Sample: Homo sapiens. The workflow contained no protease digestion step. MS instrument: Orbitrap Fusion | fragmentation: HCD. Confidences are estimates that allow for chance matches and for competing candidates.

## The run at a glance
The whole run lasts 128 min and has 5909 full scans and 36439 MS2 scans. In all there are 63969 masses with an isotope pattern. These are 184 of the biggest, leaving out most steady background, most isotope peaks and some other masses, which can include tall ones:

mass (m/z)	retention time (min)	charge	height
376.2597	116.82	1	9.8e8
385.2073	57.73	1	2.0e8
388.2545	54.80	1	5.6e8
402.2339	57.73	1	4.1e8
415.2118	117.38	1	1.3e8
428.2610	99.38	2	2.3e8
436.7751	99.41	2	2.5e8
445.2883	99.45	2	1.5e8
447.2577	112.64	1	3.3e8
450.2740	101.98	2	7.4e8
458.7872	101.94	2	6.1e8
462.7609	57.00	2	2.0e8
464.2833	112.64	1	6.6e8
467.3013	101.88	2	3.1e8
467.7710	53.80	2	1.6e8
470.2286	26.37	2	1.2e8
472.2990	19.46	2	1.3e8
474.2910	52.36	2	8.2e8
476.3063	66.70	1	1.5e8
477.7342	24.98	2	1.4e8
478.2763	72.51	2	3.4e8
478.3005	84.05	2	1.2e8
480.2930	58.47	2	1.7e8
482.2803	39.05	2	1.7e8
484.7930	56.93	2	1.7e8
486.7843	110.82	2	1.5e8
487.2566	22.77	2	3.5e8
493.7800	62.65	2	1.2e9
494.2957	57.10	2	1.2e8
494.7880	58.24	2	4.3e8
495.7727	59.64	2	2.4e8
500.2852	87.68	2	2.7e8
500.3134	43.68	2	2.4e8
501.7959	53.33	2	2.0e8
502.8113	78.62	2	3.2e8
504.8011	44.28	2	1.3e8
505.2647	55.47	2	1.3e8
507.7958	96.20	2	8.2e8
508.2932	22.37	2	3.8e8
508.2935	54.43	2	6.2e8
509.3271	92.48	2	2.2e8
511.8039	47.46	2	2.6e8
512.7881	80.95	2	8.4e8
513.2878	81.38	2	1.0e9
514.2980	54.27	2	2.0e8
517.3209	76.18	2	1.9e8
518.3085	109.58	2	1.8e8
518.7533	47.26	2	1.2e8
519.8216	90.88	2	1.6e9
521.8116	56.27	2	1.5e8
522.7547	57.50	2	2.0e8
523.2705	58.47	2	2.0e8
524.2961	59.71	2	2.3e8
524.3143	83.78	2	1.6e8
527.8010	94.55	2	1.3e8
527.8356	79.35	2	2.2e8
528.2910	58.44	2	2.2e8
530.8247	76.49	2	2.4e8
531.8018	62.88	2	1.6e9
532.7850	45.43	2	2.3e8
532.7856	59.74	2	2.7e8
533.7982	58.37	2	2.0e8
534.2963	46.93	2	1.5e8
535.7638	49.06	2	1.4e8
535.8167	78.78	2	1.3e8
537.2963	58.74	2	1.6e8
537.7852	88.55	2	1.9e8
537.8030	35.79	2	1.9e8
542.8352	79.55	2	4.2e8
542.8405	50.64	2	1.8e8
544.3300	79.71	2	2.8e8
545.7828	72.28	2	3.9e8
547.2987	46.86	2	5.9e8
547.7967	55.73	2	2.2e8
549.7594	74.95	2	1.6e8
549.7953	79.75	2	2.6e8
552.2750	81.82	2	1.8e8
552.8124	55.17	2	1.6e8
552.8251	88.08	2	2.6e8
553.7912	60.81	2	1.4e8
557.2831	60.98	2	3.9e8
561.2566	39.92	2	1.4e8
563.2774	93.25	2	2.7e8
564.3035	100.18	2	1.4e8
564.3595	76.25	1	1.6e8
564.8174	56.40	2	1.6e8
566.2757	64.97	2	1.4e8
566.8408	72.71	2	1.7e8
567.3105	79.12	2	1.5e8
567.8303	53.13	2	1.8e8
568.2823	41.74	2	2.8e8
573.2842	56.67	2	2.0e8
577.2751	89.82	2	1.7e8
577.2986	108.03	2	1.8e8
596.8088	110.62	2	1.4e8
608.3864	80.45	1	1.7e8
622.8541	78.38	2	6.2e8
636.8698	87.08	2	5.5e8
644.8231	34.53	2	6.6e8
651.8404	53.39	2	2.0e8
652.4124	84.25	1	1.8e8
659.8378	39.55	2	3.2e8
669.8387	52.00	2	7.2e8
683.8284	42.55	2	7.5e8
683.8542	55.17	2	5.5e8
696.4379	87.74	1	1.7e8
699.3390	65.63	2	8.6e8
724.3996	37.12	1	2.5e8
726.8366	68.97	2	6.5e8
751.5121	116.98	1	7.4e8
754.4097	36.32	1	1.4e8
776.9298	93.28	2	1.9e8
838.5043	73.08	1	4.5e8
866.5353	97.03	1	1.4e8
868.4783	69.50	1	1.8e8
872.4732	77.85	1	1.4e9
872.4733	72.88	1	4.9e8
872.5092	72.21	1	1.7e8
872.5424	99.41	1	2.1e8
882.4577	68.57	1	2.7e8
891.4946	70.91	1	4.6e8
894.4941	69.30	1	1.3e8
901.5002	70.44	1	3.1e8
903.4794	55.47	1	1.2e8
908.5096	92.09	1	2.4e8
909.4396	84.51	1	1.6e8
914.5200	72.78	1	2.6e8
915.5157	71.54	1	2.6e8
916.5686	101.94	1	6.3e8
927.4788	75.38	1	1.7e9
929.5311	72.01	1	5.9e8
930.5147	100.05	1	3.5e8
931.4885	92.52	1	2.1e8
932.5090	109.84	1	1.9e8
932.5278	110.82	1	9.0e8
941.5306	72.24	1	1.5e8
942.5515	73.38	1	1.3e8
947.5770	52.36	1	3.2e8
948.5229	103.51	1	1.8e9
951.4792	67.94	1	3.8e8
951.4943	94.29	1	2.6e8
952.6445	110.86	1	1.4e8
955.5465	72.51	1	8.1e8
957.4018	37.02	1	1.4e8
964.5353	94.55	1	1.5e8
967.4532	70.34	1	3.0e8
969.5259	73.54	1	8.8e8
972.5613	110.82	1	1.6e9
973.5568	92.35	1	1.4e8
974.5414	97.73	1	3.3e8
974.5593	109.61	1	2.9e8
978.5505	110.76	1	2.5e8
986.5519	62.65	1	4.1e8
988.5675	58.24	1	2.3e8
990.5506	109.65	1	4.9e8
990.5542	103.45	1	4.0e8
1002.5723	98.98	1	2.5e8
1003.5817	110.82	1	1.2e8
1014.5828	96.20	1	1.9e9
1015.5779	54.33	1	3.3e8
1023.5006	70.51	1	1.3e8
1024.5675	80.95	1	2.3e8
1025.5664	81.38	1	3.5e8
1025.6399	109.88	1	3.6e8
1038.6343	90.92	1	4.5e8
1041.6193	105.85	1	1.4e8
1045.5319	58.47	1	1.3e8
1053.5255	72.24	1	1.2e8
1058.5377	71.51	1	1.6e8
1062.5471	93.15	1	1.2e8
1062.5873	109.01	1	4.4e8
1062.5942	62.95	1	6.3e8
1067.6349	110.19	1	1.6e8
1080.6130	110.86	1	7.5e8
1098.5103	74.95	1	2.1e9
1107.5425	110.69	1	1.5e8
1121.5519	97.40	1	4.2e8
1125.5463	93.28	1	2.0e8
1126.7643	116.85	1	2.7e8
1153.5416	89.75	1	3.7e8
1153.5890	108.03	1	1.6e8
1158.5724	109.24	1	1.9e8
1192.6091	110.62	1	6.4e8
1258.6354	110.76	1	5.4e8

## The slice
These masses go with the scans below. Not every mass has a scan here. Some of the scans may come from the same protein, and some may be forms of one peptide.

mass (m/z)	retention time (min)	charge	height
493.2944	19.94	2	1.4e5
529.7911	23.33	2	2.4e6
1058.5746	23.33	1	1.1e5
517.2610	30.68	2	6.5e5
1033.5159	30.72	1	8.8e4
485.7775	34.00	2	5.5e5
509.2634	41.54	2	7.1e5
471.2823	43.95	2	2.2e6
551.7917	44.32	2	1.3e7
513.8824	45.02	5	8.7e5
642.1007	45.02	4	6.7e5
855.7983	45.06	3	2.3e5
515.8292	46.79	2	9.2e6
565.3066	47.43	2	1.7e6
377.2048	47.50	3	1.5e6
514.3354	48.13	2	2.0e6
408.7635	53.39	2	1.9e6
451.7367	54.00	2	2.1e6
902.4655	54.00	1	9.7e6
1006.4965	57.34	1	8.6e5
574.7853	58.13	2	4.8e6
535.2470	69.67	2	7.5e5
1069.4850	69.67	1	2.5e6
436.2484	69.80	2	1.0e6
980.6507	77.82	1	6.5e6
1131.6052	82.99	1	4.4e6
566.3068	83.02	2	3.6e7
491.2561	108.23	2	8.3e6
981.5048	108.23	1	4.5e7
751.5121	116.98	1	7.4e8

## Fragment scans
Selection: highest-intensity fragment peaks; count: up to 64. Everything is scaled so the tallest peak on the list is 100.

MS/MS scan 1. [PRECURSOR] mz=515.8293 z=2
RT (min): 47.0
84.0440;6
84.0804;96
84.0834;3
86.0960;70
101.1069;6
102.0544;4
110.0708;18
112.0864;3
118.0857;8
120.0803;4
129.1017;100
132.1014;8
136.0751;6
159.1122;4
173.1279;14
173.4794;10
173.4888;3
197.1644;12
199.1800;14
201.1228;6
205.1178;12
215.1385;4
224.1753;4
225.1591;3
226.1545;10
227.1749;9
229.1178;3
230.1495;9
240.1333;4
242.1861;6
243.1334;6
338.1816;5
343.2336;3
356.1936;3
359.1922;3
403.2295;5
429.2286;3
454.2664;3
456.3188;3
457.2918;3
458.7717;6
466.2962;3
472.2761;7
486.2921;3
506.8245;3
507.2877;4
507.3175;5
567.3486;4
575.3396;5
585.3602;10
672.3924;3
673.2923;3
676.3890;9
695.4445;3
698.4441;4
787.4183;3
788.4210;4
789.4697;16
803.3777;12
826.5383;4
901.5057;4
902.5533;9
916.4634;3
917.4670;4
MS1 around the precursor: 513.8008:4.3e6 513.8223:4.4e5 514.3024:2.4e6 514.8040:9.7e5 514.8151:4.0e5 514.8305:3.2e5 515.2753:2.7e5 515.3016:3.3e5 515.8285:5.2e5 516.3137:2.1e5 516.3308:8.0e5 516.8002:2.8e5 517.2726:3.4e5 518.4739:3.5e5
Assignment: KLLTKELSV
Confidence in the match: very high, 98%
Explained peaks: 84.0440 [imm. E-H2O], 84.0804 [imm. K-NH3], 86.0960 [imm. L/I], 101.1069 [a1], 102.0544 [imm. E], 118.0857 [y1], 205.1178 [y2], 224.1753 [b2-H2O], 225.1591 [b2-NH3], 242.1861 [b2], 343.2336 [LTK internal], 359.1922 [TKE internal], 456.3188 [b4], 457.2918 [b8++], 472.2761 [LTKE internal], 506.8245 [parent-H2O++], 507.3175 [parent-NH3++], 575.3396 [y5], 676.3890 [y6], 695.4445 [b6-H2O], 789.4697 [y7], 826.5383 [b7], 902.5533 [y8]

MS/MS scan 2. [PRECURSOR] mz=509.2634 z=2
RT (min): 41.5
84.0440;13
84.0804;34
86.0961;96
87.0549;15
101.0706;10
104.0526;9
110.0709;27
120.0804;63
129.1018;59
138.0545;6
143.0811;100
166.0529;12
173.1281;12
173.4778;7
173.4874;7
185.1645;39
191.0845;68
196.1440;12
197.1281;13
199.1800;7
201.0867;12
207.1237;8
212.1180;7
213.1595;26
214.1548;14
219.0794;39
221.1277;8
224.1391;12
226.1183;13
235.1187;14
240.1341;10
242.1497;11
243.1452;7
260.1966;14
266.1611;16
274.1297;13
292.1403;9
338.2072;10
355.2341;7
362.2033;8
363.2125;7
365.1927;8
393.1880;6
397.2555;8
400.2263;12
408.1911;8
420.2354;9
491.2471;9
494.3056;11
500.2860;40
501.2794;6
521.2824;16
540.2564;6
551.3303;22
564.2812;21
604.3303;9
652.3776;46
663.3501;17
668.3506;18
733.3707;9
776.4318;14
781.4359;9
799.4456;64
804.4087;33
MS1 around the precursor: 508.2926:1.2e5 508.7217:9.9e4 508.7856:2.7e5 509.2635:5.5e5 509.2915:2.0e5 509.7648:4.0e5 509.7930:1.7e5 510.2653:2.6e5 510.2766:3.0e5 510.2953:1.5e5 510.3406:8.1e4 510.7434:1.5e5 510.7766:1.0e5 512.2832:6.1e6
Assignment: SMFTGPHKL
Confidence in the match: very high, 99%
Explained peaks: 84.0804 [imm. K-NH3], 86.0961 [imm. L/I], 104.0526 [imm. M], 110.0709 [imm. H], 120.0804 [imm. F], 191.0845 [a2], 219.0794 [b2], 260.1966 [y2], 292.1403 [GPH internal], 363.2125 [PHK internal], 393.1880 [TGPH internal], 397.2555 [y3], 400.2263 [y7++], 420.2354 [GPHK internal], 494.3056 [y4], 551.3303 [y5], 652.3776 [y6], 781.4359 [y7-H2O], 799.4456 [y7]

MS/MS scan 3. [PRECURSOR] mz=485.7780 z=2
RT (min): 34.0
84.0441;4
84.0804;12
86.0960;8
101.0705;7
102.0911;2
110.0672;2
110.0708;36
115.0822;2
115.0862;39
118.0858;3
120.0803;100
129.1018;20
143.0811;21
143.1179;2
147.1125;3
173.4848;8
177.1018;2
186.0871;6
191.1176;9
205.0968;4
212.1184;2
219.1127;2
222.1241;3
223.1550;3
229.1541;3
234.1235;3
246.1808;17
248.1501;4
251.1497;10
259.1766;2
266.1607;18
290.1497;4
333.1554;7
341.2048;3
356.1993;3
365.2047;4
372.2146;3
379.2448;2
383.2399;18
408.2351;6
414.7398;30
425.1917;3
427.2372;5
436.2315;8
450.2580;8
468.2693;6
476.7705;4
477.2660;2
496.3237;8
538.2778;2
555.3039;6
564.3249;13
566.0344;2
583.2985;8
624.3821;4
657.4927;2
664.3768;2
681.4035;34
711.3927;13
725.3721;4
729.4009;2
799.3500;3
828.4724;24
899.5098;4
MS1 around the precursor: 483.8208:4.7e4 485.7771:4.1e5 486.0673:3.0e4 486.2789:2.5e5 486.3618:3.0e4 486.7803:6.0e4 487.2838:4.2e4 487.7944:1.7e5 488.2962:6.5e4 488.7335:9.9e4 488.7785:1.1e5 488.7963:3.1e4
Assignment: AAFGQLHKV
Confidence in the match: very high, 99%
Explained peaks: 84.0441 [imm. Q-NH3], 84.0804 [imm. K-NH3], 86.0960 [imm. L/I], 101.0705 [imm. Q], 110.0708 [imm. H], 115.0862 [a2], 118.0858 [y1], 120.0803 [imm. F], 143.0811 [b2], 177.1018 [FG-CO internal], 186.0871 [GQ internal], 191.1176 [AF-CO internal], 205.0968 [FG internal], 219.1127 [AF internal], 223.1550 [LH-CO internal], 229.1541 [y2-NH3], 246.1808 [y2], 251.1497 [LH internal], 266.1607 [HK internal], 290.1497 [b3], 333.1554 [FGQ internal], 341.2048 [y6++], 379.2448 [LHK internal], 383.2399 [y3], 414.7398 [y7++], 427.2372 [b8++], 436.2315 [GQLH internal], 450.2580 [y8++], 476.7705 [parent-H2O++], 477.2660 [parent-NH3++], 496.3237 [y4], 624.3821 [y5], 664.3768 [y6-NH3], 681.4035 [y6], 725.3721 [b7], 828.4724 [y7], 899.5098 [y8]

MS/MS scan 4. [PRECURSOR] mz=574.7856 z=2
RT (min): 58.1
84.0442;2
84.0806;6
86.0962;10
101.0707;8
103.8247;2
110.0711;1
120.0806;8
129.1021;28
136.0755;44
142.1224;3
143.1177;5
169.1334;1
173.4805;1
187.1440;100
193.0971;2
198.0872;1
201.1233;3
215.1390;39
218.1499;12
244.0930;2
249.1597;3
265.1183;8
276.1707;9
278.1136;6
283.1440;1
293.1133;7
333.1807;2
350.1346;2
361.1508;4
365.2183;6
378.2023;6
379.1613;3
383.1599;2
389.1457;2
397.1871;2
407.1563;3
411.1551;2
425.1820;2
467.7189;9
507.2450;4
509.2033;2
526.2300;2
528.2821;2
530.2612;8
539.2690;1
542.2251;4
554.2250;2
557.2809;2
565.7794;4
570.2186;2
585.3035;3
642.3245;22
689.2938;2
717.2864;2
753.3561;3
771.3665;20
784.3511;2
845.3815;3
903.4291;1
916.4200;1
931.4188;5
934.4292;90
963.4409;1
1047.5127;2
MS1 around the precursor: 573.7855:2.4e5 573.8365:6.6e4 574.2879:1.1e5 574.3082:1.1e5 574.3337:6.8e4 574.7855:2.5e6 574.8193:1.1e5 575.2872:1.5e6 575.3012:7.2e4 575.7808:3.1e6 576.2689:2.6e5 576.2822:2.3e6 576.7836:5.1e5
Assignment: TLYEGGYFKA
Confidence in the match: very high, 99%
Explained peaks: 84.0442 [imm. E-H2O], 84.0806 [imm. K-NH3], 86.0962 [imm. L/I], 120.0806 [imm. F], 136.0755 [imm. Y], 187.1440 [a2], 201.1233 [y2-NH3], 215.1390 [b2], 218.1499 [y2], 244.0930 [EGG internal], 265.1183 [YE-CO internal], 276.1707 [FK internal], 278.1136 [GGY internal], 293.1133 [YE internal], 350.1346 [YEG internal], 365.2183 [y3], 378.2023 [b3], 407.1563 [YEGG internal], 425.1820 [GGYF internal], 467.7189 [y8++], 507.2450 [b4], 528.2821 [y4], 530.2612 [b9++], 565.7794 [parent-H2O++], 585.3035 [y5], 642.3245 [y6], 753.3561 [y7-H2O], 771.3665 [y7], 784.3511 [b7], 903.4291 [a8], 916.4200 [y8-H2O], 931.4188 [b8], 934.4292 [y8], 1047.5127 [y9]

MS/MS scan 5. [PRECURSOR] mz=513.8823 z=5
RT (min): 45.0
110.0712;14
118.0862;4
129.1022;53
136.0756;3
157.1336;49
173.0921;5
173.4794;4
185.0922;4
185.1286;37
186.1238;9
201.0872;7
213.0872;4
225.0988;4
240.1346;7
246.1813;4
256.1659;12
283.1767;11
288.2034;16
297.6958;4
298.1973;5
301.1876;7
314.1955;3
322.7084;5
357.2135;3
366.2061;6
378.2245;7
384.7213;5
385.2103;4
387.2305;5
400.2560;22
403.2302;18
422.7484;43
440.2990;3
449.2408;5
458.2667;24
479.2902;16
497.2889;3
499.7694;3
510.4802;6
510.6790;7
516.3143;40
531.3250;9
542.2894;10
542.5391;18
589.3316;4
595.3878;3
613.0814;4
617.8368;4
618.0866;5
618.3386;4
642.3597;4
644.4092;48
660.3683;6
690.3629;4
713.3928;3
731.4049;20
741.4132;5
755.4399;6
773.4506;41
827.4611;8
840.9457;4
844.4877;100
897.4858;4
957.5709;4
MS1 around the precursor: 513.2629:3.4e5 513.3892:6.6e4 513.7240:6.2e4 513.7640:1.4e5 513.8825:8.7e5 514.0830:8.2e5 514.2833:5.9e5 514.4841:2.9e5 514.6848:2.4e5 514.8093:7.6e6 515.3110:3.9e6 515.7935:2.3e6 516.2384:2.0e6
Assignment: PDSHQGKLVFNRTVTLKEDPGKV
Confidence in the match: high, 90%
Explained peaks: 110.0712 [imm. H], 118.0862 [y1], 185.0922 [a2], 213.0872 [b2], 246.1813 [y2], 400.2560 [y4], 510.4802 [parent-NH3^5], 510.6790 [parent-NH3^5 M+1], 690.3629 [b12++], 840.9457 [b15++], 897.4858 [b16++]

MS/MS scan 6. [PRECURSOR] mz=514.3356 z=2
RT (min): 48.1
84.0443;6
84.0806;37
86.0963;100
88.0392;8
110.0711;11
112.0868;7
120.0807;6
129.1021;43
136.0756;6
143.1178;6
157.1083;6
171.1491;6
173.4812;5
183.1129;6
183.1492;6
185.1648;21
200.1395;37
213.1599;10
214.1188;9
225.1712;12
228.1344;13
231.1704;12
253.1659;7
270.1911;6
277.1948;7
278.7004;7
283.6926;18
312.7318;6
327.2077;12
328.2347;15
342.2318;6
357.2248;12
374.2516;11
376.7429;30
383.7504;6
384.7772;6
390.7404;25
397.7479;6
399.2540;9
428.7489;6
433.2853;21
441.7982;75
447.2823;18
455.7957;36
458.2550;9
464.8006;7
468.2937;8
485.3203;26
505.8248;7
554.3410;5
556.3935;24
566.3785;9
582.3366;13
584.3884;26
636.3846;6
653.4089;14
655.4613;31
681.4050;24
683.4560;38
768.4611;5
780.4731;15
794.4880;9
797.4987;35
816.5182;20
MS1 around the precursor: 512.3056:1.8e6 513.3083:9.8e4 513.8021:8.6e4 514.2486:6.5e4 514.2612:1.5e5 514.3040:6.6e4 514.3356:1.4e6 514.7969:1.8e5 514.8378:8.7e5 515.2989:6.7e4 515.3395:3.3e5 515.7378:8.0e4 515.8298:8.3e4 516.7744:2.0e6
Assignment: RLSKVVNIV
Confidence in the match: very high, 99%
Explained peaks: 84.0806 [imm. K-NH3], 86.0963 [imm. L/I], 112.0868 [imm. R-NH3], 213.1599 [y2-H2O], 231.1704 [y2], 253.1659 [b2-NH3], 270.1911 [b2], 283.6926 [b5-H2O++], 342.2318 [b6++], 357.2248 [b3], 390.7404 [b7-NH3++], 399.2540 [b7++], 447.2823 [b8-NH3++], 455.7957 [b8++], 468.2937 [b4-NH3], 485.3203 [b4], 505.8248 [parent-NH3++], 556.3935 [a5], 566.3785 [b5-H2O], 584.3884 [b5], 655.4613 [a6], 683.4560 [b6], 780.4731 [b7-NH3], 797.4987 [b7]

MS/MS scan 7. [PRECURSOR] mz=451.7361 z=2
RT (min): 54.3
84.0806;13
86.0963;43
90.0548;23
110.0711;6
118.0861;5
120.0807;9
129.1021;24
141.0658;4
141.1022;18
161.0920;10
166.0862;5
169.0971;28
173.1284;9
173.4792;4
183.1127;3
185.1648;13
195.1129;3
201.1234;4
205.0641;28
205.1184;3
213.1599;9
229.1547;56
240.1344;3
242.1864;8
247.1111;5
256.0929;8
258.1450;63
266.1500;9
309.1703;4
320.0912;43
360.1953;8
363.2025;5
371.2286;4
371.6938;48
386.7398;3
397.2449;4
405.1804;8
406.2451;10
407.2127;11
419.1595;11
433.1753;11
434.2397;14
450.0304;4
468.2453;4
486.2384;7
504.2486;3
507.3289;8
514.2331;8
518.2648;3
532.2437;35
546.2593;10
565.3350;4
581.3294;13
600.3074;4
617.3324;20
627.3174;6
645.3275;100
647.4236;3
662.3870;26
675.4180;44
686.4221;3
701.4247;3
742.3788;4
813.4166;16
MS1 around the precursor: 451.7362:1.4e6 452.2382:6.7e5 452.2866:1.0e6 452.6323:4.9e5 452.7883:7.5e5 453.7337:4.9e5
Assignment: LVM[Oxidation]GDIPAA
Confidence in the match: very high, 98%
Explained peaks: 86.0963 [imm. L/I], 90.0548 [y1], 161.0920 [y2], 185.1648 [a2], 213.1599 [b2], 240.1344 [y3-H2O], 258.1450 [y3], 320.0912 [M[Oxidation]GD internal], 360.1953 [b3], 371.2286 [y4], 419.1595 [VM[Oxidation]GD internal], 433.1753 [M[Oxidation]GDI internal], 468.2453 [y5-H2O], 504.2486 [a5], 514.2331 [b5-H2O], 532.2437 [b5], 581.3294 [b6-CH4SO], 617.3324 [a6], 627.3174 [b6-H2O], 645.3275 [b6], 742.3788 [b7], 813.4166 [b8]
Probably co-isolated: KLPPAPAPL (2+), giving 229.1547 [y2], 242.1864 [b2], 397.2449 [y4], 507.3289 [b5], 565.3350 [y6], 662.3870 [y7], 675.4180 [b7]

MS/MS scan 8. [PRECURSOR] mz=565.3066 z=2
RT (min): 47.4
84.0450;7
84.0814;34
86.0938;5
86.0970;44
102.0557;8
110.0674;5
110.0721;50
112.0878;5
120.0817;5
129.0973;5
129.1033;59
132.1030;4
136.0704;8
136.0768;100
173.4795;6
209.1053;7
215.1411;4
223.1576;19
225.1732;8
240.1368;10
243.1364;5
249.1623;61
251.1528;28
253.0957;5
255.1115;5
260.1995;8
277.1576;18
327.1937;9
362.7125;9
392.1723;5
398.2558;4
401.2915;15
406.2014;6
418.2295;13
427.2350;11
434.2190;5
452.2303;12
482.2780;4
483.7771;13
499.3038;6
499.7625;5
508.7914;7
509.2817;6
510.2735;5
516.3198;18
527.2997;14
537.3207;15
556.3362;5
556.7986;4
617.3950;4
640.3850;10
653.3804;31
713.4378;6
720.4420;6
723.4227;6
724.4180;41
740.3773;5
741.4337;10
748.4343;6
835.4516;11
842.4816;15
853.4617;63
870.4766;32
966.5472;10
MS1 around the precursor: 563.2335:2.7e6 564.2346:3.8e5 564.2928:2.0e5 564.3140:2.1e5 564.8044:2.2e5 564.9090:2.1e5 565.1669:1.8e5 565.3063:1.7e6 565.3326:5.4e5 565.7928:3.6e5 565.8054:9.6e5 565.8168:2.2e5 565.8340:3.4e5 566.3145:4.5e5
Assignment: YLEAHDRLL
Confidence in the match: very high, 99%
Explained peaks: 84.0450 [imm. E-H2O], 86.0970 [imm. L/I], 102.0557 [imm. E], 110.0721 [imm. H], 112.0878 [imm. R-NH3], 132.1030 [y1], 136.0768 [imm. Y], 209.1053 [AH internal], 215.1411 [LE-CO internal], 243.1364 [LE internal], 249.1623 [a2], 253.0957 [HD internal], 277.1576 [b2], 327.1937 [y5++], 362.7125 [y6++], 401.2915 [y3], 406.2014 [b3], 418.2295 [y7-H2O++], 427.2350 [y7++], 483.7771 [y8++], 499.7625 [b8++], 516.3198 [y4], 556.7986 [parent-NH3++], 653.3804 [y5], 724.4180 [y6], 835.4516 [y7-H2O], 853.4617 [y7], 966.5472 [y8]
Probably co-isolated: RLQELTEKL (2+), giving 260.1995 [y2], 398.2558 [b3], 527.2997 [b4], 640.3850 [b5], 741.4337 [b6], 870.4766 [b7]

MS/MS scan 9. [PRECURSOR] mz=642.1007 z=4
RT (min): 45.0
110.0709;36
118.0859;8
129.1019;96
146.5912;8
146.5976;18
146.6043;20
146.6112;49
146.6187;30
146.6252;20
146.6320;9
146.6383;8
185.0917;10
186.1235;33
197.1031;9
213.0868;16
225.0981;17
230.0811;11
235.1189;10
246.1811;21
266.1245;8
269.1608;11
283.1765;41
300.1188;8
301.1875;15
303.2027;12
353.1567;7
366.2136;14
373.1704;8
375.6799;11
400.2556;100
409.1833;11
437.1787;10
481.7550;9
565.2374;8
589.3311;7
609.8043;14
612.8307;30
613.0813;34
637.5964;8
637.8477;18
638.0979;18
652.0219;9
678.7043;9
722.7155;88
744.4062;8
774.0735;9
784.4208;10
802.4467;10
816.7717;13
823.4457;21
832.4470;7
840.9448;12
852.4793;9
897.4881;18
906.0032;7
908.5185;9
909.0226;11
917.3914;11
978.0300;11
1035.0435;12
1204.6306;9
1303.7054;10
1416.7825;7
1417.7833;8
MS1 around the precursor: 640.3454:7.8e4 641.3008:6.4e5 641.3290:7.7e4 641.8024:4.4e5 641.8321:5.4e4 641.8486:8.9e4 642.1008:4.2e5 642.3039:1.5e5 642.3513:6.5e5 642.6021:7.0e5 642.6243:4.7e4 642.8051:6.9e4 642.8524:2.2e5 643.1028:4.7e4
Same neutral mass as scan 5, at another charge and at about the same time. Recurring here: that scan's b2, b15++, b16++, y1, y2 and y4.
Assignment: PDSHQGKLVFNRTVTLKEDPGKV
Confidence in the match: very high, 99%
Explained peaks: 110.0709 [imm. H], 118.0859 [y1], 185.0917 [a2], 186.1235 [GK internal], 197.1031 [SH-CO internal], 213.0868 [b2], 225.0981 [SH internal], 246.1811 [y2], 266.1245 [HQ internal], 283.1765 [PGK internal], 300.1188 [b3], 303.2027 [y3], 353.1567 [SHQ internal], 373.1704 [KED internal], 375.6799 [b7++], 400.2556 [y4], 409.1833 [a4], 437.1787 [b4], 481.7550 [b9++], 565.2374 [b5], 637.5964 [parent-H2O++++], 637.8477 [parent-NH3++++], 638.0979 [parent-NH3++++ M+1], 722.7155 [b19+++], 774.0735 [b21+++], 802.4467 [y14++], 816.7717 [b22+++], 823.4457 [y22+++], 840.9448 [b15++], 897.4881 [b16++], 908.5185 [y16++], 909.0226 [y16++ M+1]

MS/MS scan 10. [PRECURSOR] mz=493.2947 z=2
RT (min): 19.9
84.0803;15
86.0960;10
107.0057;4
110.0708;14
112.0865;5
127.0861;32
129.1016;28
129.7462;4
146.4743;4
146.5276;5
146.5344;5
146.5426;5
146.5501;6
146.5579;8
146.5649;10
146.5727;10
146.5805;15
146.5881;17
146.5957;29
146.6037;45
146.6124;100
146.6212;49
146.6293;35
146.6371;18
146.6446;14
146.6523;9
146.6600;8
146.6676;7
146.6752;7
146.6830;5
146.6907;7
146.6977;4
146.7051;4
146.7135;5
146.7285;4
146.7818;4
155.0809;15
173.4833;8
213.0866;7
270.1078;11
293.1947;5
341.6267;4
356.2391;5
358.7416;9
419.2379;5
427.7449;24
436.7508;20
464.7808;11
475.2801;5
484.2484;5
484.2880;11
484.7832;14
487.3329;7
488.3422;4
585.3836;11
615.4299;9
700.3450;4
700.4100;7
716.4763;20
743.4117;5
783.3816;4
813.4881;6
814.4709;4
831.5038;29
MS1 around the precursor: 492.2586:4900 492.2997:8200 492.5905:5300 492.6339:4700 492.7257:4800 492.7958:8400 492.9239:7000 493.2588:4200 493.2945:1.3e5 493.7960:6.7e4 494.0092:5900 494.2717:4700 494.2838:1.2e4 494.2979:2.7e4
Assignment: GPDTKRAKL
Confidence in the match: very high, 98%
Explained peaks: 84.0803 [imm. K-NH3], 86.0960 [imm. L/I], 112.0865 [imm. R-NH3], 127.0861 [a2], 155.0809 [b2], 270.1078 [b3], 356.2391 [KRA internal], 358.7416 [y6++], 427.7449 [b8++], 464.7808 [y8++], 484.2880 [parent-H2O++], 484.7832 [parent-NH3++], 487.3329 [y4], 615.4299 [y5], 716.4763 [y6], 813.4881 [y7-H2O], 814.4709 [y7-NH3], 831.5038 [y7]

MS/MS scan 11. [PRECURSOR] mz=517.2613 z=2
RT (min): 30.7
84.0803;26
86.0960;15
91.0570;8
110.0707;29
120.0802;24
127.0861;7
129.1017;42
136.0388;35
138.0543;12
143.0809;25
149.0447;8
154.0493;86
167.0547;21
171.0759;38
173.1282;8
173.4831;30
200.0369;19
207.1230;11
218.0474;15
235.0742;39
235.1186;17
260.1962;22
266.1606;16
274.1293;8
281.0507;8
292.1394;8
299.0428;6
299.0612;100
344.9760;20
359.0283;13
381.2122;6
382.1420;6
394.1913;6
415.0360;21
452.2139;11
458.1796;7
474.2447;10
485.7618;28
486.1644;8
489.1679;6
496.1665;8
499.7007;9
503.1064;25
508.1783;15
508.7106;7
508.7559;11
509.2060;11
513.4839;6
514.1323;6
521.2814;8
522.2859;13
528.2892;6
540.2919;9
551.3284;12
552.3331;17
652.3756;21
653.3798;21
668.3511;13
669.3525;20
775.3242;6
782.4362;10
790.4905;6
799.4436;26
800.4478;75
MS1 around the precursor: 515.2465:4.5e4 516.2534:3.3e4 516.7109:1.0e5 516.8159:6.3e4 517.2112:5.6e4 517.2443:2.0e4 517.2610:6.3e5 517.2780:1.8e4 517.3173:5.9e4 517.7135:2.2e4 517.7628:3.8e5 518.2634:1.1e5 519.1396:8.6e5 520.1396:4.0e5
Compared with scan 2, this peptide measures about 16.00 Da heavier. Shared peaks include that scan's y2, y5, y6 and y7. Shifted by that mass: that scan's b2 to 235.0742.
Assignment: SM[Oxidation]FTGPHKL
Confidence in the match: very high, 99%
Explained peaks: 84.0803 [imm. K-NH3], 86.0960 [imm. L/I], 110.0707 [imm. H], 120.0802 [imm. F], 171.0759 [b2-CH4SO], 235.0742 [b2], 260.1962 [y2], 382.1420 [b3], 551.3284 [y5], 652.3756 [y6], 799.4436 [y7]

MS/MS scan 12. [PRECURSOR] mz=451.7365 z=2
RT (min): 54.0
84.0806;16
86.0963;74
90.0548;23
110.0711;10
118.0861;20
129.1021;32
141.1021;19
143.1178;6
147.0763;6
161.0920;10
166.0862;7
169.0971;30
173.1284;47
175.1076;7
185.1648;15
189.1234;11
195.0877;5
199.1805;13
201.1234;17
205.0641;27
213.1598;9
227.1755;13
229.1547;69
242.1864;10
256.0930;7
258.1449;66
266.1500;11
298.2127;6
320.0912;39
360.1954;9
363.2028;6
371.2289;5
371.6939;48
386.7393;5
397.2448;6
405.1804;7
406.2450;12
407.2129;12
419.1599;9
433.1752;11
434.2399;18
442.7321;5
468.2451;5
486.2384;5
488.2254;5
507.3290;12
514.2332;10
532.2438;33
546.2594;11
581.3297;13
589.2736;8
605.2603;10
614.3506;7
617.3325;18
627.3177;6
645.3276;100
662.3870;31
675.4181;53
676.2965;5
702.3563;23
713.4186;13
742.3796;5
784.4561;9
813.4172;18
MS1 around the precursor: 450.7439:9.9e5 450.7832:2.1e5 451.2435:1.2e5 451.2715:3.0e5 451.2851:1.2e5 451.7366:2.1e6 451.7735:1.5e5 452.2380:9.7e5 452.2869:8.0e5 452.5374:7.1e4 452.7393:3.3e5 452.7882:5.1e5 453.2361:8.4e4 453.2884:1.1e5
Same precursor as scan 7 and at about the same time. The peaks in common include that scan's b5, b6, b7, b8, y1, y2, y3 and y4.
Assignment: LVM[Oxidation]GDIPAA
Confidence in the match: very high, 98%
Explained peaks: 86.0963 [imm. L/I], 90.0548 [y1], 161.0920 [y2], 185.1648 [a2], 213.1598 [b2], 258.1449 [y3], 320.0912 [M[Oxidation]GD internal], 360.1954 [b3], 371.2289 [y4], 419.1599 [VM[Oxidation]GD internal], 433.1752 [M[Oxidation]GDI internal], 442.7321 [parent-H2O++], 468.2451 [y5-H2O], 514.2332 [b5-H2O], 532.2438 [b5], 581.3297 [b6-CH4SO], 617.3325 [a6], 627.3177 [b6-H2O], 645.3276 [b6], 742.3796 [b7], 813.4172 [b8]
Probably co-isolated: KLPPAPAPL (2+), giving 229.1547 [y2], 242.1864 [b2], 397.2448 [y4], 507.3290 [b5], 662.3870 [y7], 675.4181 [b7]

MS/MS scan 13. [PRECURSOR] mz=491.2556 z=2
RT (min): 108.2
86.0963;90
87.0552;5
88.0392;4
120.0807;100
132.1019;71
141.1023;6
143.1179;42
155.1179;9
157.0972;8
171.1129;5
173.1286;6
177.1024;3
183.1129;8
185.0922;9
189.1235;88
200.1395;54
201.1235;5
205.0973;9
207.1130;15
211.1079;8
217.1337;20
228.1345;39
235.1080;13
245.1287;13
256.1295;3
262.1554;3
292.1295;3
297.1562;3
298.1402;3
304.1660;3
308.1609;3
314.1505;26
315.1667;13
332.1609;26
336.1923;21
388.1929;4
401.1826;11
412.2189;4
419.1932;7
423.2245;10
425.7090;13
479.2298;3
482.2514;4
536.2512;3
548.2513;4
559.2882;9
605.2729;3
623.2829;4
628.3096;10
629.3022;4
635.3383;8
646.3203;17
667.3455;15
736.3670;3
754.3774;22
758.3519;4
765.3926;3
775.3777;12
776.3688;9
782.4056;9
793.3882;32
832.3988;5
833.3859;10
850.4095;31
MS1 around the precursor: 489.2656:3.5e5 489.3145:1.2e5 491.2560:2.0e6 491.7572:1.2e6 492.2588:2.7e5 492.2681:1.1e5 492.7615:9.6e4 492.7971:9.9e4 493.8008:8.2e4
Assignment: NISPFSFGL
Confidence in the match: very high, 99%
Explained peaks: 86.0963 [imm. L/I], 87.0552 [a1], 120.0807 [imm. F], 132.1019 [y1], 157.0972 [SP-CO internal], 171.1129 [y2-H2O], 173.1286 [IS-CO internal], 177.1024 [FG-CO internal], 183.1129 [IS-H2O internal], 185.0922 [SP internal], 189.1235 [y2], 200.1395 [a2], 201.1235 [IS internal], 205.0973 [FG internal], 207.1130 [FS-CO internal], 211.1079 [b2-NH3], 217.1337 [PF-CO internal], 228.1345 [b2], 235.1080 [FS internal], 245.1287 [PF internal], 292.1295 [SFG internal], 297.1562 [b3-H2O], 298.1402 [b3-NH3], 314.1505 [SPF-H2O internal], 315.1667 [b3], 332.1609 [SPF internal], 336.1923 [y3], 412.2189 [b4], 419.1932 [SPFS internal], 423.2245 [y4], 479.2298 [PFSF internal], 482.2514 [parent-H2O++], 536.2512 [PFSFG internal], 559.2882 [b5], 628.3096 [b6-H2O], 646.3203 [b6], 667.3455 [y6], 736.3670 [y7-H2O], 754.3774 [y7], 765.3926 [a7], 775.3777 [b7-H2O], 776.3688 [b7-NH3], 793.3882 [b7], 832.3988 [b8-H2O], 833.3859 [b8-NH3], 850.4095 [b8]

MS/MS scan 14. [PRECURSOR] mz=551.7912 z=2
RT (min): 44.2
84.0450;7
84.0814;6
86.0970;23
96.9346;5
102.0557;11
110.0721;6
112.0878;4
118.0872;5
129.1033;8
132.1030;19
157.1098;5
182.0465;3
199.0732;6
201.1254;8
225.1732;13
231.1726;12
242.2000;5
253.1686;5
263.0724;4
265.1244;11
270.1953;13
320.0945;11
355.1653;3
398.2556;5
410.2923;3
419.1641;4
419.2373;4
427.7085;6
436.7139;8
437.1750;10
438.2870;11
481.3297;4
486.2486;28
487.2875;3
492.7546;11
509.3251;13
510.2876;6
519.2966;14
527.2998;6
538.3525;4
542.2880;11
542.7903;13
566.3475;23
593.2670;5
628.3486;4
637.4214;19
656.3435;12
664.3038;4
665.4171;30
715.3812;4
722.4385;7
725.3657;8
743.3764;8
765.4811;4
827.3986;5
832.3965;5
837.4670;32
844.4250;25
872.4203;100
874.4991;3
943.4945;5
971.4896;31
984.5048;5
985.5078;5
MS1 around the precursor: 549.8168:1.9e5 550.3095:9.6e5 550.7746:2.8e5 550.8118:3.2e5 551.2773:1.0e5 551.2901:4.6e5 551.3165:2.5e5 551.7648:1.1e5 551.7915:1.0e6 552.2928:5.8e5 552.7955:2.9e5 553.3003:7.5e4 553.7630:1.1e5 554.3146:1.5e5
Assignment: RLQEESEVL
Confidence in the match: very high, 99%
Explained peaks: 84.0450 [imm. E-H2O], 86.0970 [imm. L/I], 102.0557 [imm. E], 112.0878 [imm. R-NH3], 132.1030 [y1], 231.1726 [y2], 242.2000 [a2], 253.1686 [b2-NH3], 270.1953 [b2], 398.2556 [b3], 427.7085 [b7-H2O++], 436.7139 [b7++], 486.2486 [b8++], 527.2998 [b4], 542.7903 [parent-H2O++], 628.3486 [a5], 656.3435 [b5], 715.3812 [a6], 725.3657 [b6-H2O], 743.3764 [b6], 844.4250 [a7], 872.4203 [b7], 943.4945 [a8], 971.4896 [b8]
Probably co-isolated: RLPAAGVGDM[Oxidation]V (2+), giving 118.0872 [y1], 265.1244 [y2], 437.1750 [y4], 438.2870 [b4], 509.3251 [b5], 566.3475 [b6], 593.2670 [y6], 664.3038 [y7], 665.4171 [b7], 722.4385 [b8], 832.3965 [y9], 837.4670 [b9], 984.5048 [b10]

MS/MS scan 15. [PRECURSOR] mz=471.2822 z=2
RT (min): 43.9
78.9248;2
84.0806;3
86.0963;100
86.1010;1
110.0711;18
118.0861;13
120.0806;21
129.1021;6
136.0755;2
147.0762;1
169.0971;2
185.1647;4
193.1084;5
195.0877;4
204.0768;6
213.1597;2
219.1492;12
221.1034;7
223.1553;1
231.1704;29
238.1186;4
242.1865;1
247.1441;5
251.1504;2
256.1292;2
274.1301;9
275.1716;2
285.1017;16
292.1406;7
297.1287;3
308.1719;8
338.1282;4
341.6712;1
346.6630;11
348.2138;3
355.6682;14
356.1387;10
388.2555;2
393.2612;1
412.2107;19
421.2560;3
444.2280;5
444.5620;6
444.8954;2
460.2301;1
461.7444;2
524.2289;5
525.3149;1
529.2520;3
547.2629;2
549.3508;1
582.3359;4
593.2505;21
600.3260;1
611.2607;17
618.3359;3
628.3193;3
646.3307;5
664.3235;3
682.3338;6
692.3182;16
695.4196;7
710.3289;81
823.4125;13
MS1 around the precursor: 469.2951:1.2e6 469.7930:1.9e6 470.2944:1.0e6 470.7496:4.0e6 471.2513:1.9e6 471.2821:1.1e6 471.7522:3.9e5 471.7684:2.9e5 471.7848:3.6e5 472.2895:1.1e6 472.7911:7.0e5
Assignment: FVIGHLKGA
Confidence in the match: very high, 99%
Explained peaks: 84.0806 [imm. K-NH3], 86.0963 [imm. L/I], 110.0711 [imm. H], 120.0806 [imm. F], 147.0762 [y2], 219.1492 [a2], 247.1441 [b2], 275.1716 [y3], 308.1719 [IGH internal], 348.2138 [y7++], 388.2555 [y4], 421.2560 [IGHL internal], 525.3149 [y5], 582.3359 [y6], 695.4196 [y7]

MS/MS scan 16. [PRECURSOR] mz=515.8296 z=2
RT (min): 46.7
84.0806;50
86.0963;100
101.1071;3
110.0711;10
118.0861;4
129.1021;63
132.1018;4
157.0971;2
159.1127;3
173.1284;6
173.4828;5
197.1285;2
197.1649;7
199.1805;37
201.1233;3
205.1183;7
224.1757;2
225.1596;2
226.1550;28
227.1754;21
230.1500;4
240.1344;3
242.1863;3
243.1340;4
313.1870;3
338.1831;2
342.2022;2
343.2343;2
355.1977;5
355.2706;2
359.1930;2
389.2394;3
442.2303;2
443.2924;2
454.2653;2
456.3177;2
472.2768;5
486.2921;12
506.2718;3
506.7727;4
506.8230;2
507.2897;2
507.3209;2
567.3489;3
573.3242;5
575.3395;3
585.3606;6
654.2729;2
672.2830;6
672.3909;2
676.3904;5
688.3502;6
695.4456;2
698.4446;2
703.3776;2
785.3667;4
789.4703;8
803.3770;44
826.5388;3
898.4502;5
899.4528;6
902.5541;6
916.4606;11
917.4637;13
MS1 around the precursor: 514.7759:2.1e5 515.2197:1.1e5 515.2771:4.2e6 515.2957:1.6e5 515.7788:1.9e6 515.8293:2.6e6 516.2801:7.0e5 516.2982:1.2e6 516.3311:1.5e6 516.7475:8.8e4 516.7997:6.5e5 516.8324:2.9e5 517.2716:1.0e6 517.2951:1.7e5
Same precursor as scan 1 and at about the same time. Shared peaks include that scan's b4, b7, y1, y2, y5, y6, y7 and y8.
Assignment: KLLTKELSV
Confidence in the match: very high, 98%
Explained peaks: 84.0806 [imm. K-NH3], 86.0963 [imm. L/I], 101.1071 [a1], 118.0861 [y1], 205.1183 [y2], 224.1757 [b2-H2O], 225.1596 [b2-NH3], 242.1863 [b2], 343.2343 [LTK internal], 355.2706 [b3], 359.1930 [TKE internal], 456.3177 [b4], 472.2768 [LTKE internal], 506.8230 [parent-H2O++], 507.3209 [parent-H2O++ M+1], 575.3395 [y5], 676.3904 [y6], 695.4456 [b6-H2O], 789.4703 [y7], 826.5388 [b7], 902.5541 [y8]
Probably co-isolated: ILDDSPKEI (2+), giving 132.1018 [y1], 227.1754 [b2], 342.2022 [b3], 389.2394 [y3], 486.2921 [y4], 573.3242 [y5], 688.3502 [y6], 803.3770 [y7], 898.4502 [b8], 916.4606 [y8]

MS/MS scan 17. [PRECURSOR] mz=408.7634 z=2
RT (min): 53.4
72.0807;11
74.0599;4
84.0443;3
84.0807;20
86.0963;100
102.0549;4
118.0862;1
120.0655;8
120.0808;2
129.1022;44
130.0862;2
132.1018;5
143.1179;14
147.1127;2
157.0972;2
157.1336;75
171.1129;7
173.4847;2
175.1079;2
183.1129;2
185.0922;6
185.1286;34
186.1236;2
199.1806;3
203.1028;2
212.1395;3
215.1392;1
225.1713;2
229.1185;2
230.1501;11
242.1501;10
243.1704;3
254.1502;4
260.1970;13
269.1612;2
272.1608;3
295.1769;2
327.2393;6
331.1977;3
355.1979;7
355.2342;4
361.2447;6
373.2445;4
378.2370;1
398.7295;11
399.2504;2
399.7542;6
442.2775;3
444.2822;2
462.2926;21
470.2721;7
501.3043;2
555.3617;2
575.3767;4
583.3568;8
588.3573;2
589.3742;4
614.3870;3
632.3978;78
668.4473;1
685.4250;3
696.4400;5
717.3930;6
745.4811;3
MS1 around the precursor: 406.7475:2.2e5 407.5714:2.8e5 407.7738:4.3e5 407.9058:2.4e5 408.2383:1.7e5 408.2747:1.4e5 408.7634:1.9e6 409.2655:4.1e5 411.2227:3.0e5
Assignment: ALGITTKI
Confidence in the match: very high, 99%
Explained peaks: 74.0599 [imm. T], 84.0807 [imm. K-NH3], 86.0963 [imm. L/I], 132.1018 [y1], 143.1179 [LG-CO internal], 157.1336 [a2], 171.1129 [LG internal], 175.1079 [TT-CO internal], 185.0922 [TT-H2O internal], 185.1286 [b2], 203.1028 [TT internal], 212.1395 [TK-H2O internal], 215.1392 [IT internal], 230.1501 [TK internal], 242.1501 [b3], 243.1704 [y2-NH3], 254.1502 [GIT-H2O internal], 260.1970 [y2], 272.1608 [GIT internal], 327.2393 [a4], 331.1977 [TTK internal], 355.2342 [b4], 361.2447 [y3], 373.2445 [y7++], 399.7542 [parent-H2O++], 444.2822 [y4-H2O], 462.2926 [y4], 575.3767 [y5], 614.3870 [y6-H2O], 632.3978 [y6], 685.4250 [b7], 745.4811 [y7]

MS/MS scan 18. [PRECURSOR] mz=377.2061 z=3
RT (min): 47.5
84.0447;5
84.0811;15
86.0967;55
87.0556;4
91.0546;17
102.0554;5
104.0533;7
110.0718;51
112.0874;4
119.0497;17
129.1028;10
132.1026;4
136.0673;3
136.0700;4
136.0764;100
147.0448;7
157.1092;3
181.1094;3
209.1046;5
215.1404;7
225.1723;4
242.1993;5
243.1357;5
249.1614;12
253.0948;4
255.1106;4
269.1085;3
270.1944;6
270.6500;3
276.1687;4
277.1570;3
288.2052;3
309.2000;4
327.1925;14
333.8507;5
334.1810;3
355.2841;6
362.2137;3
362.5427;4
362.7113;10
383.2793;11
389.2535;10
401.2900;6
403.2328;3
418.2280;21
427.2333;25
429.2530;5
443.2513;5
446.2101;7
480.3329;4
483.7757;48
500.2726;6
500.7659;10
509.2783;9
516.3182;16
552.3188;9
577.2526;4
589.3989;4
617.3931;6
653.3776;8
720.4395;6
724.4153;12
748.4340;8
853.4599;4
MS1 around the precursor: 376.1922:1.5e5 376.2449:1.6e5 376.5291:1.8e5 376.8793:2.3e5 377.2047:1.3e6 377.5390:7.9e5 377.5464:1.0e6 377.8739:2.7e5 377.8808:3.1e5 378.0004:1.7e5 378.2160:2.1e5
The same neutral mass as scan 8, at another charge and at about the same time. Recurring here: scan 8's y4, y5, y5++, y6, y6++, y7, y7++ and y8++.
Assignment: YLEAHDRLL
Confidence in the match: very high, 99%
Explained peaks: 84.0447 [imm. E-H2O], 86.0967 [imm. L/I], 102.0554 [imm. E], 110.0718 [imm. H], 112.0874 [imm. R-NH3], 132.1026 [y1], 136.0764 [imm. Y], 181.1094 [AH-CO internal], 209.1046 [AH internal], 215.1404 [LE-CO internal], 243.1357 [LE internal], 249.1614 [a2], 253.0948 [HD internal], 277.1570 [b2], 327.1925 [y5++], 362.7113 [y6++], 401.2900 [y3], 418.2280 [y7-H2O++], 427.2333 [y7++], 483.7757 [y8++], 516.3182 [y4], 653.3776 [y5], 724.4153 [y6], 853.4599 [y7]
Probably co-isolated: RLLPHMHNI (3+), giving 270.1944 [b2], 383.2793 [b3], 480.3329 [b4], 617.3931 [b5], 748.4340 [b6]

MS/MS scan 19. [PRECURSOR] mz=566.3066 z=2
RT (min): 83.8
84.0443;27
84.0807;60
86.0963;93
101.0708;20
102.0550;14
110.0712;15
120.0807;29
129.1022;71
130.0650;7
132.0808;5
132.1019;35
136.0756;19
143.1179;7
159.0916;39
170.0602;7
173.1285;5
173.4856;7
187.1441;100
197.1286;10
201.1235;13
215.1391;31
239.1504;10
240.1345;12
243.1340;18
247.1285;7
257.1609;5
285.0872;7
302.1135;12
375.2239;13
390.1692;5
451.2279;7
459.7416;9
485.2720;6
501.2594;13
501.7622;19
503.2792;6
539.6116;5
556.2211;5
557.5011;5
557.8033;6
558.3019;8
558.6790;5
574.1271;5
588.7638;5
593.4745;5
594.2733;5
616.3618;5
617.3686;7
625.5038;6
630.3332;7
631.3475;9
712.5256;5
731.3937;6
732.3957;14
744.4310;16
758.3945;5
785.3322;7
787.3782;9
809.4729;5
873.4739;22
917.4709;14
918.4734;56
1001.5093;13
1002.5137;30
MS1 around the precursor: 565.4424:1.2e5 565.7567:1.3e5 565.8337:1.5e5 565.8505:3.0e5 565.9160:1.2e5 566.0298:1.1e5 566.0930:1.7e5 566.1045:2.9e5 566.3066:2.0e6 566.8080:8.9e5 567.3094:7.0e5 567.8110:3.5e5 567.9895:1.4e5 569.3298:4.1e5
Assignment: TLWDIQKDL
Confidence in the match: very high, 99%
Explained peaks: 84.0443 [imm. Q-NH3], 84.0807 [imm. K-NH3], 86.0963 [imm. L/I], 101.0708 [imm. Q], 132.1019 [y1], 159.0916 [imm. W], 187.1441 [a2], 197.1286 [b2-H2O], 215.1391 [b2], 247.1285 [y2], 375.2239 [y3], 485.2720 [y4-H2O], 503.2792 [y4], 616.3618 [y5], 731.3937 [y6], 917.4709 [y7]

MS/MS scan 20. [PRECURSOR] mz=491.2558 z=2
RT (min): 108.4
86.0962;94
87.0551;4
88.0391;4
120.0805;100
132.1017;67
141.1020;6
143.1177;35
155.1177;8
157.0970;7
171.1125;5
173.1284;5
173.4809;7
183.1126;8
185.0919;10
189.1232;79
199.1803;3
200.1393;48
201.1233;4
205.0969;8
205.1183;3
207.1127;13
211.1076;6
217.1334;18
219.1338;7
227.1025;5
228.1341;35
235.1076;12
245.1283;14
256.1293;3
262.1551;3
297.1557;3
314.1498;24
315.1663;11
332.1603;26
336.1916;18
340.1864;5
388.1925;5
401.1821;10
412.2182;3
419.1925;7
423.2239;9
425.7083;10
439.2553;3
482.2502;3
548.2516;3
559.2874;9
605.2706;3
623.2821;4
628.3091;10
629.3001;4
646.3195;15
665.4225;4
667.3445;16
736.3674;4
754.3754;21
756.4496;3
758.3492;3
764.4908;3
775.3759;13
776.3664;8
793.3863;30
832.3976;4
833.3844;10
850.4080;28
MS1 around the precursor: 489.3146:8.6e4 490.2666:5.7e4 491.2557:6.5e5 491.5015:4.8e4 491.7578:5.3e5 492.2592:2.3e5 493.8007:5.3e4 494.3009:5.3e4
Same precursor as scan 13 and at about the same time. The peaks in common include scan 13's b7, b8, y1, y2, y3, y4, y6 and y7.
Assignment: NISPFSFGL
Confidence in the match: very high, 99%
Explained peaks: 86.0962 [imm. L/I], 87.0551 [a1], 120.0805 [imm. F], 132.1017 [y1], 157.0970 [SP-CO internal], 171.1125 [y2-H2O], 173.1284 [IS-CO internal], 183.1126 [IS-H2O internal], 185.0919 [SP internal], 189.1232 [y2], 200.1393 [a2], 201.1233 [IS internal], 205.0969 [FG internal], 207.1127 [FS-CO internal], 211.1076 [b2-NH3], 217.1334 [PF-CO internal], 228.1341 [b2], 235.1076 [FS internal], 245.1283 [PF internal], 297.1557 [b3-H2O], 314.1498 [SPF-H2O internal], 315.1663 [b3], 332.1603 [SPF internal], 336.1916 [y3], 412.2182 [b4], 419.1925 [SPFS internal], 423.2239 [y4], 482.2502 [parent-H2O++], 559.2874 [b5], 628.3091 [b6-H2O], 646.3195 [b6], 667.3445 [y6], 736.3674 [y7-H2O], 754.3754 [y7], 775.3759 [b7-H2O], 776.3664 [b7-NH3], 793.3863 [b7], 832.3976 [b8-H2O], 833.3844 [b8-NH3], 850.4080 [b8]

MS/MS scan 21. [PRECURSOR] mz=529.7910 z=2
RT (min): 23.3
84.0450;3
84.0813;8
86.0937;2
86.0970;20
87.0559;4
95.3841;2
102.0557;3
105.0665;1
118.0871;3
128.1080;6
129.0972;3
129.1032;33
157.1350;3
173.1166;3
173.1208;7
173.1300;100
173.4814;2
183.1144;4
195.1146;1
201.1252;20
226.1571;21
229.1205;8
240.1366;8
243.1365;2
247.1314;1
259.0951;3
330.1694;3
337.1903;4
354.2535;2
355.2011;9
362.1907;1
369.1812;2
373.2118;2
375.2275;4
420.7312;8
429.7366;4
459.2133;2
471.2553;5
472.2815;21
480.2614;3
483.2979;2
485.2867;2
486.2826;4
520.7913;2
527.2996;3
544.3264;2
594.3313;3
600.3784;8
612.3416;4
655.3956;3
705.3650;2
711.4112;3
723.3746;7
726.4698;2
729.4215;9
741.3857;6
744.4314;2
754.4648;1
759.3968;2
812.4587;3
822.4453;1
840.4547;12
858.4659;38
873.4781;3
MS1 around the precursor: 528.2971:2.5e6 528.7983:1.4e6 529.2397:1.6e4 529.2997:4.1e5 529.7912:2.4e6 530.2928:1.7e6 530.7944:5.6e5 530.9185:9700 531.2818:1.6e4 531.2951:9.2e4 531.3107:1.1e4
Assignment: SIEEKPKEV
Confidence in the match: very high, 99%
Explained peaks: 84.0450 [imm. E-H2O], 84.0813 [imm. K-NH3], 86.0970 [imm. L/I], 102.0557 [imm. E], 118.0871 [y1], 173.1300 [a2], 183.1144 [b2-H2O], 201.1252 [b2], 226.1571 [KP internal], 229.1205 [y2-H2O], 243.1365 [IE internal], 247.1314 [y2], 259.0951 [EE internal], 330.1694 [b3], 337.1903 [EKP-H2O internal], 354.2535 [KPK internal], 355.2011 [EKP internal], 375.2275 [y3], 420.7312 [y7-H2O++], 429.7366 [y7++], 459.2133 [b4], 471.2553 [b8++], 472.2815 [y4], 483.2979 [EKPK internal], 486.2826 [y8++], 520.7913 [parent-H2O++], 600.3784 [y5], 711.4112 [y6-H2O], 729.4215 [y6], 812.4587 [b7], 840.4547 [y7-H2O], 858.4659 [y7]

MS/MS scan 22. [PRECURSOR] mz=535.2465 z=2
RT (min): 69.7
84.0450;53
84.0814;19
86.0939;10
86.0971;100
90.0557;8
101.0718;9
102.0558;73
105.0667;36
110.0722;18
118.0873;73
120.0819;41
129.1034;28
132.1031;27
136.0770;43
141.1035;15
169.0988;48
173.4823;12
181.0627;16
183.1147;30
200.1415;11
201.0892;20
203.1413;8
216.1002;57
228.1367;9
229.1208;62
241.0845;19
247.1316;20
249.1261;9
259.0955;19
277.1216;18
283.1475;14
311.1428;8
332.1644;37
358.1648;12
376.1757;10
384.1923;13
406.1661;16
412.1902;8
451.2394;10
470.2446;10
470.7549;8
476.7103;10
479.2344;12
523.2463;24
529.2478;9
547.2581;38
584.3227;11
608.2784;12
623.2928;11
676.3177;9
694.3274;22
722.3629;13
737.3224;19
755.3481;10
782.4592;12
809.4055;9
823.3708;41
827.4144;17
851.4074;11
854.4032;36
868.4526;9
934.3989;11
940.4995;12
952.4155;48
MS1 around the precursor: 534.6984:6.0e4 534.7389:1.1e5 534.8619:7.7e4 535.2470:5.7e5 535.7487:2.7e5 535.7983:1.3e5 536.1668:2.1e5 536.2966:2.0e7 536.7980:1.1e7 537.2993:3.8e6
Assignment: SQPAYFEEV
Confidence in the match: very high, 99%
Explained peaks: 84.0450 [imm. E-H2O], 101.0718 [imm. Q], 102.0558 [imm. E], 118.0873 [y1], 120.0819 [imm. F], 136.0770 [imm. Y], 216.1002 [b2], 229.1208 [y2-H2O], 247.1316 [y2], 332.1644 [PAY internal], 358.1648 [y3-H2O], 376.1757 [y3], 384.1923 [b4], 406.1661 [FEE internal], 479.2344 [PAYF internal], 523.2463 [y4], 529.2478 [b5-H2O], 547.2581 [b5], 608.2784 [PAYFE internal], 676.3177 [b6-H2O], 694.3274 [b6], 737.3224 [PAYFEE internal], 823.3708 [b7], 854.4032 [y7], 934.3989 [b8-H2O], 952.4155 [b8]

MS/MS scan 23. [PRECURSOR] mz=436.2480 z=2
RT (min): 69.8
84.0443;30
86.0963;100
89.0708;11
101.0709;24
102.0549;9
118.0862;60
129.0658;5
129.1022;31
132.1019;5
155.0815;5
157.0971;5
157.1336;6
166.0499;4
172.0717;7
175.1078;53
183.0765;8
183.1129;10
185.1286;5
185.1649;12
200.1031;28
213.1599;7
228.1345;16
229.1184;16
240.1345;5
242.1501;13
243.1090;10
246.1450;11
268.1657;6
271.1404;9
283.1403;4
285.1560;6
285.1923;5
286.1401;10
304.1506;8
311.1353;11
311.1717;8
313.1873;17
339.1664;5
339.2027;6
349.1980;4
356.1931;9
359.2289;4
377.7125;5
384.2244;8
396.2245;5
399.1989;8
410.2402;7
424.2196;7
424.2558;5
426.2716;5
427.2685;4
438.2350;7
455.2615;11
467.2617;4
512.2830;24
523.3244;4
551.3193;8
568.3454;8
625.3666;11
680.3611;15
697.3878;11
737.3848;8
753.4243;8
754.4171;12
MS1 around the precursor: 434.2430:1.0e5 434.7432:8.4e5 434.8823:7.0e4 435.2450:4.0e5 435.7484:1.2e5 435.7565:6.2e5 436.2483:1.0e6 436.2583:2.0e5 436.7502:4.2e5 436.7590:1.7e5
Assignment: VLGNALEGV
Confidence in the match: low, 60%
Other candidates: QVVQLEGV, very low, 35%
Different peptides fit this precursor.
Explained peaks (top candidate): 84.0443 [imm. E-H2O], 86.0963 [imm. L/I], 102.0549 [imm. E], 118.0862 [y1], 157.0971 [y2-H2O], 157.1336 [AL-CO internal], 172.0717 [GN internal], 175.1078 [y2], 185.1286 [AL internal], 185.1649 [a2], 213.1599 [b2], 243.1090 [GNA internal], 285.1560 [LGN internal], 286.1401 [y3-H2O], 304.1506 [y3], 356.1931 [LGNA internal], 384.2244 [b4], 427.2685 [a5], 438.2350 [b5-NH3], 455.2615 [b5], 551.3193 [b6-NH3], 568.3454 [b6], 680.3611 [b7-NH3], 697.3878 [b7], 737.3848 [b8-NH3], 754.4171 [b8]

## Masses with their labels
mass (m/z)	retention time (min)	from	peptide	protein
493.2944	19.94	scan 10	GPDTKRAKL	SAE1
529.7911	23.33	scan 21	SIEEKPKEV	NASP
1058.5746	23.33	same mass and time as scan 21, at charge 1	SIEEKPKEV	NASP
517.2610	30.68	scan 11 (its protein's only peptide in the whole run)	SM[Oxidation]FTGPHKL	DNMBP (rests on one peptide)
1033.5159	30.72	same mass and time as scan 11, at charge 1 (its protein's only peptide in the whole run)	SM[Oxidation]FTGPHKL	DNMBP (rests on one peptide)
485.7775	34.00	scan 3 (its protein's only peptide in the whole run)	AAFGQLHKV	ILF3 (rests on one peptide)
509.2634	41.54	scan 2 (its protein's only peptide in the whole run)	SMFTGPHKL	DNMBP (rests on one peptide)
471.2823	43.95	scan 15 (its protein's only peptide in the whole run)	FVIGHLKGA	FADS2 (or a close relative) (rests on one peptide)
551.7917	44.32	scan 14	RLQEESEVL	QTRT2
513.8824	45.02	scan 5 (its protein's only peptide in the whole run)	PDSHQGKLVFNRTVTLKEDPGKV	QARS1 (rests on one peptide)
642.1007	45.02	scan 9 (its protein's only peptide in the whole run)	PDSHQGKLVFNRTVTLKEDPGKV	QARS1 (rests on one peptide)
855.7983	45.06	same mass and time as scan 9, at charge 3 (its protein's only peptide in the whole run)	PDSHQGKLVFNRTVTLKEDPGKV	QARS1 (rests on one peptide)
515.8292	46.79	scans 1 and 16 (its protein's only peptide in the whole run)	KLLTKELSV	CEBPG (rests on one peptide)
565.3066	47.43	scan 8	YLEAHDRLL	NASP
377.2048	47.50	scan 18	YLEAHDRLL	NASP
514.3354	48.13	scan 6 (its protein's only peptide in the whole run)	RLSKVVNIV	SEPTIN9 (rests on one peptide)
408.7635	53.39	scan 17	ALGITTKI	RPLP0P6 (or a close relative)
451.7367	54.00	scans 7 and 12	LVM[Oxidation]GDIPAA	NASP
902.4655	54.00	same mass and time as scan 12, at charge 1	LVM[Oxidation]GDIPAA	NASP
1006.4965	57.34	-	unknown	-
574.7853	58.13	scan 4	TLYEGGYFKA	UBE2R2
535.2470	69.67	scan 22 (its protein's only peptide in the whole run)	SQPAYFEEV	SLC17A8 (or a close relative) (rests on one peptide)
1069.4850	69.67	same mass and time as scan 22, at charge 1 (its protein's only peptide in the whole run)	SQPAYFEEV	SLC17A8 (or a close relative) (rests on one peptide)
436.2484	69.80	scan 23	VLGNALEGV (uncertain)	NASP, if the peptide is right
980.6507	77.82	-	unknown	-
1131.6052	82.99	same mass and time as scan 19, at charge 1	TLWDIQKDL	LDHB
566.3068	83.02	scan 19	TLWDIQKDL	LDHB
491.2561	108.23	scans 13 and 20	NISPFSFGL	RPLP0P6 (or a close relative)
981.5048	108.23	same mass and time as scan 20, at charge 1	NISPFSFGL	RPLP0P6 (or a close relative)
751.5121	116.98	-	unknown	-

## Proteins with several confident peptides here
- Scans 7, 8, 12, 18 and 21: 3 peptides of Nuclear autoantigenic sperm protein (NASP, P49321). These scans cover residues 54-62, 269-277 and 575-583 of its 788 residues. Scan 23 may belong here too.
- Scans 13, 17 and 20: 2 peptides of Putative ribosomal protein uL10-like (RPLP0P6, Q8NHW5). These scans cover residues 140-147 and 179-187 of its 317 residues. Each could also come from a close relative.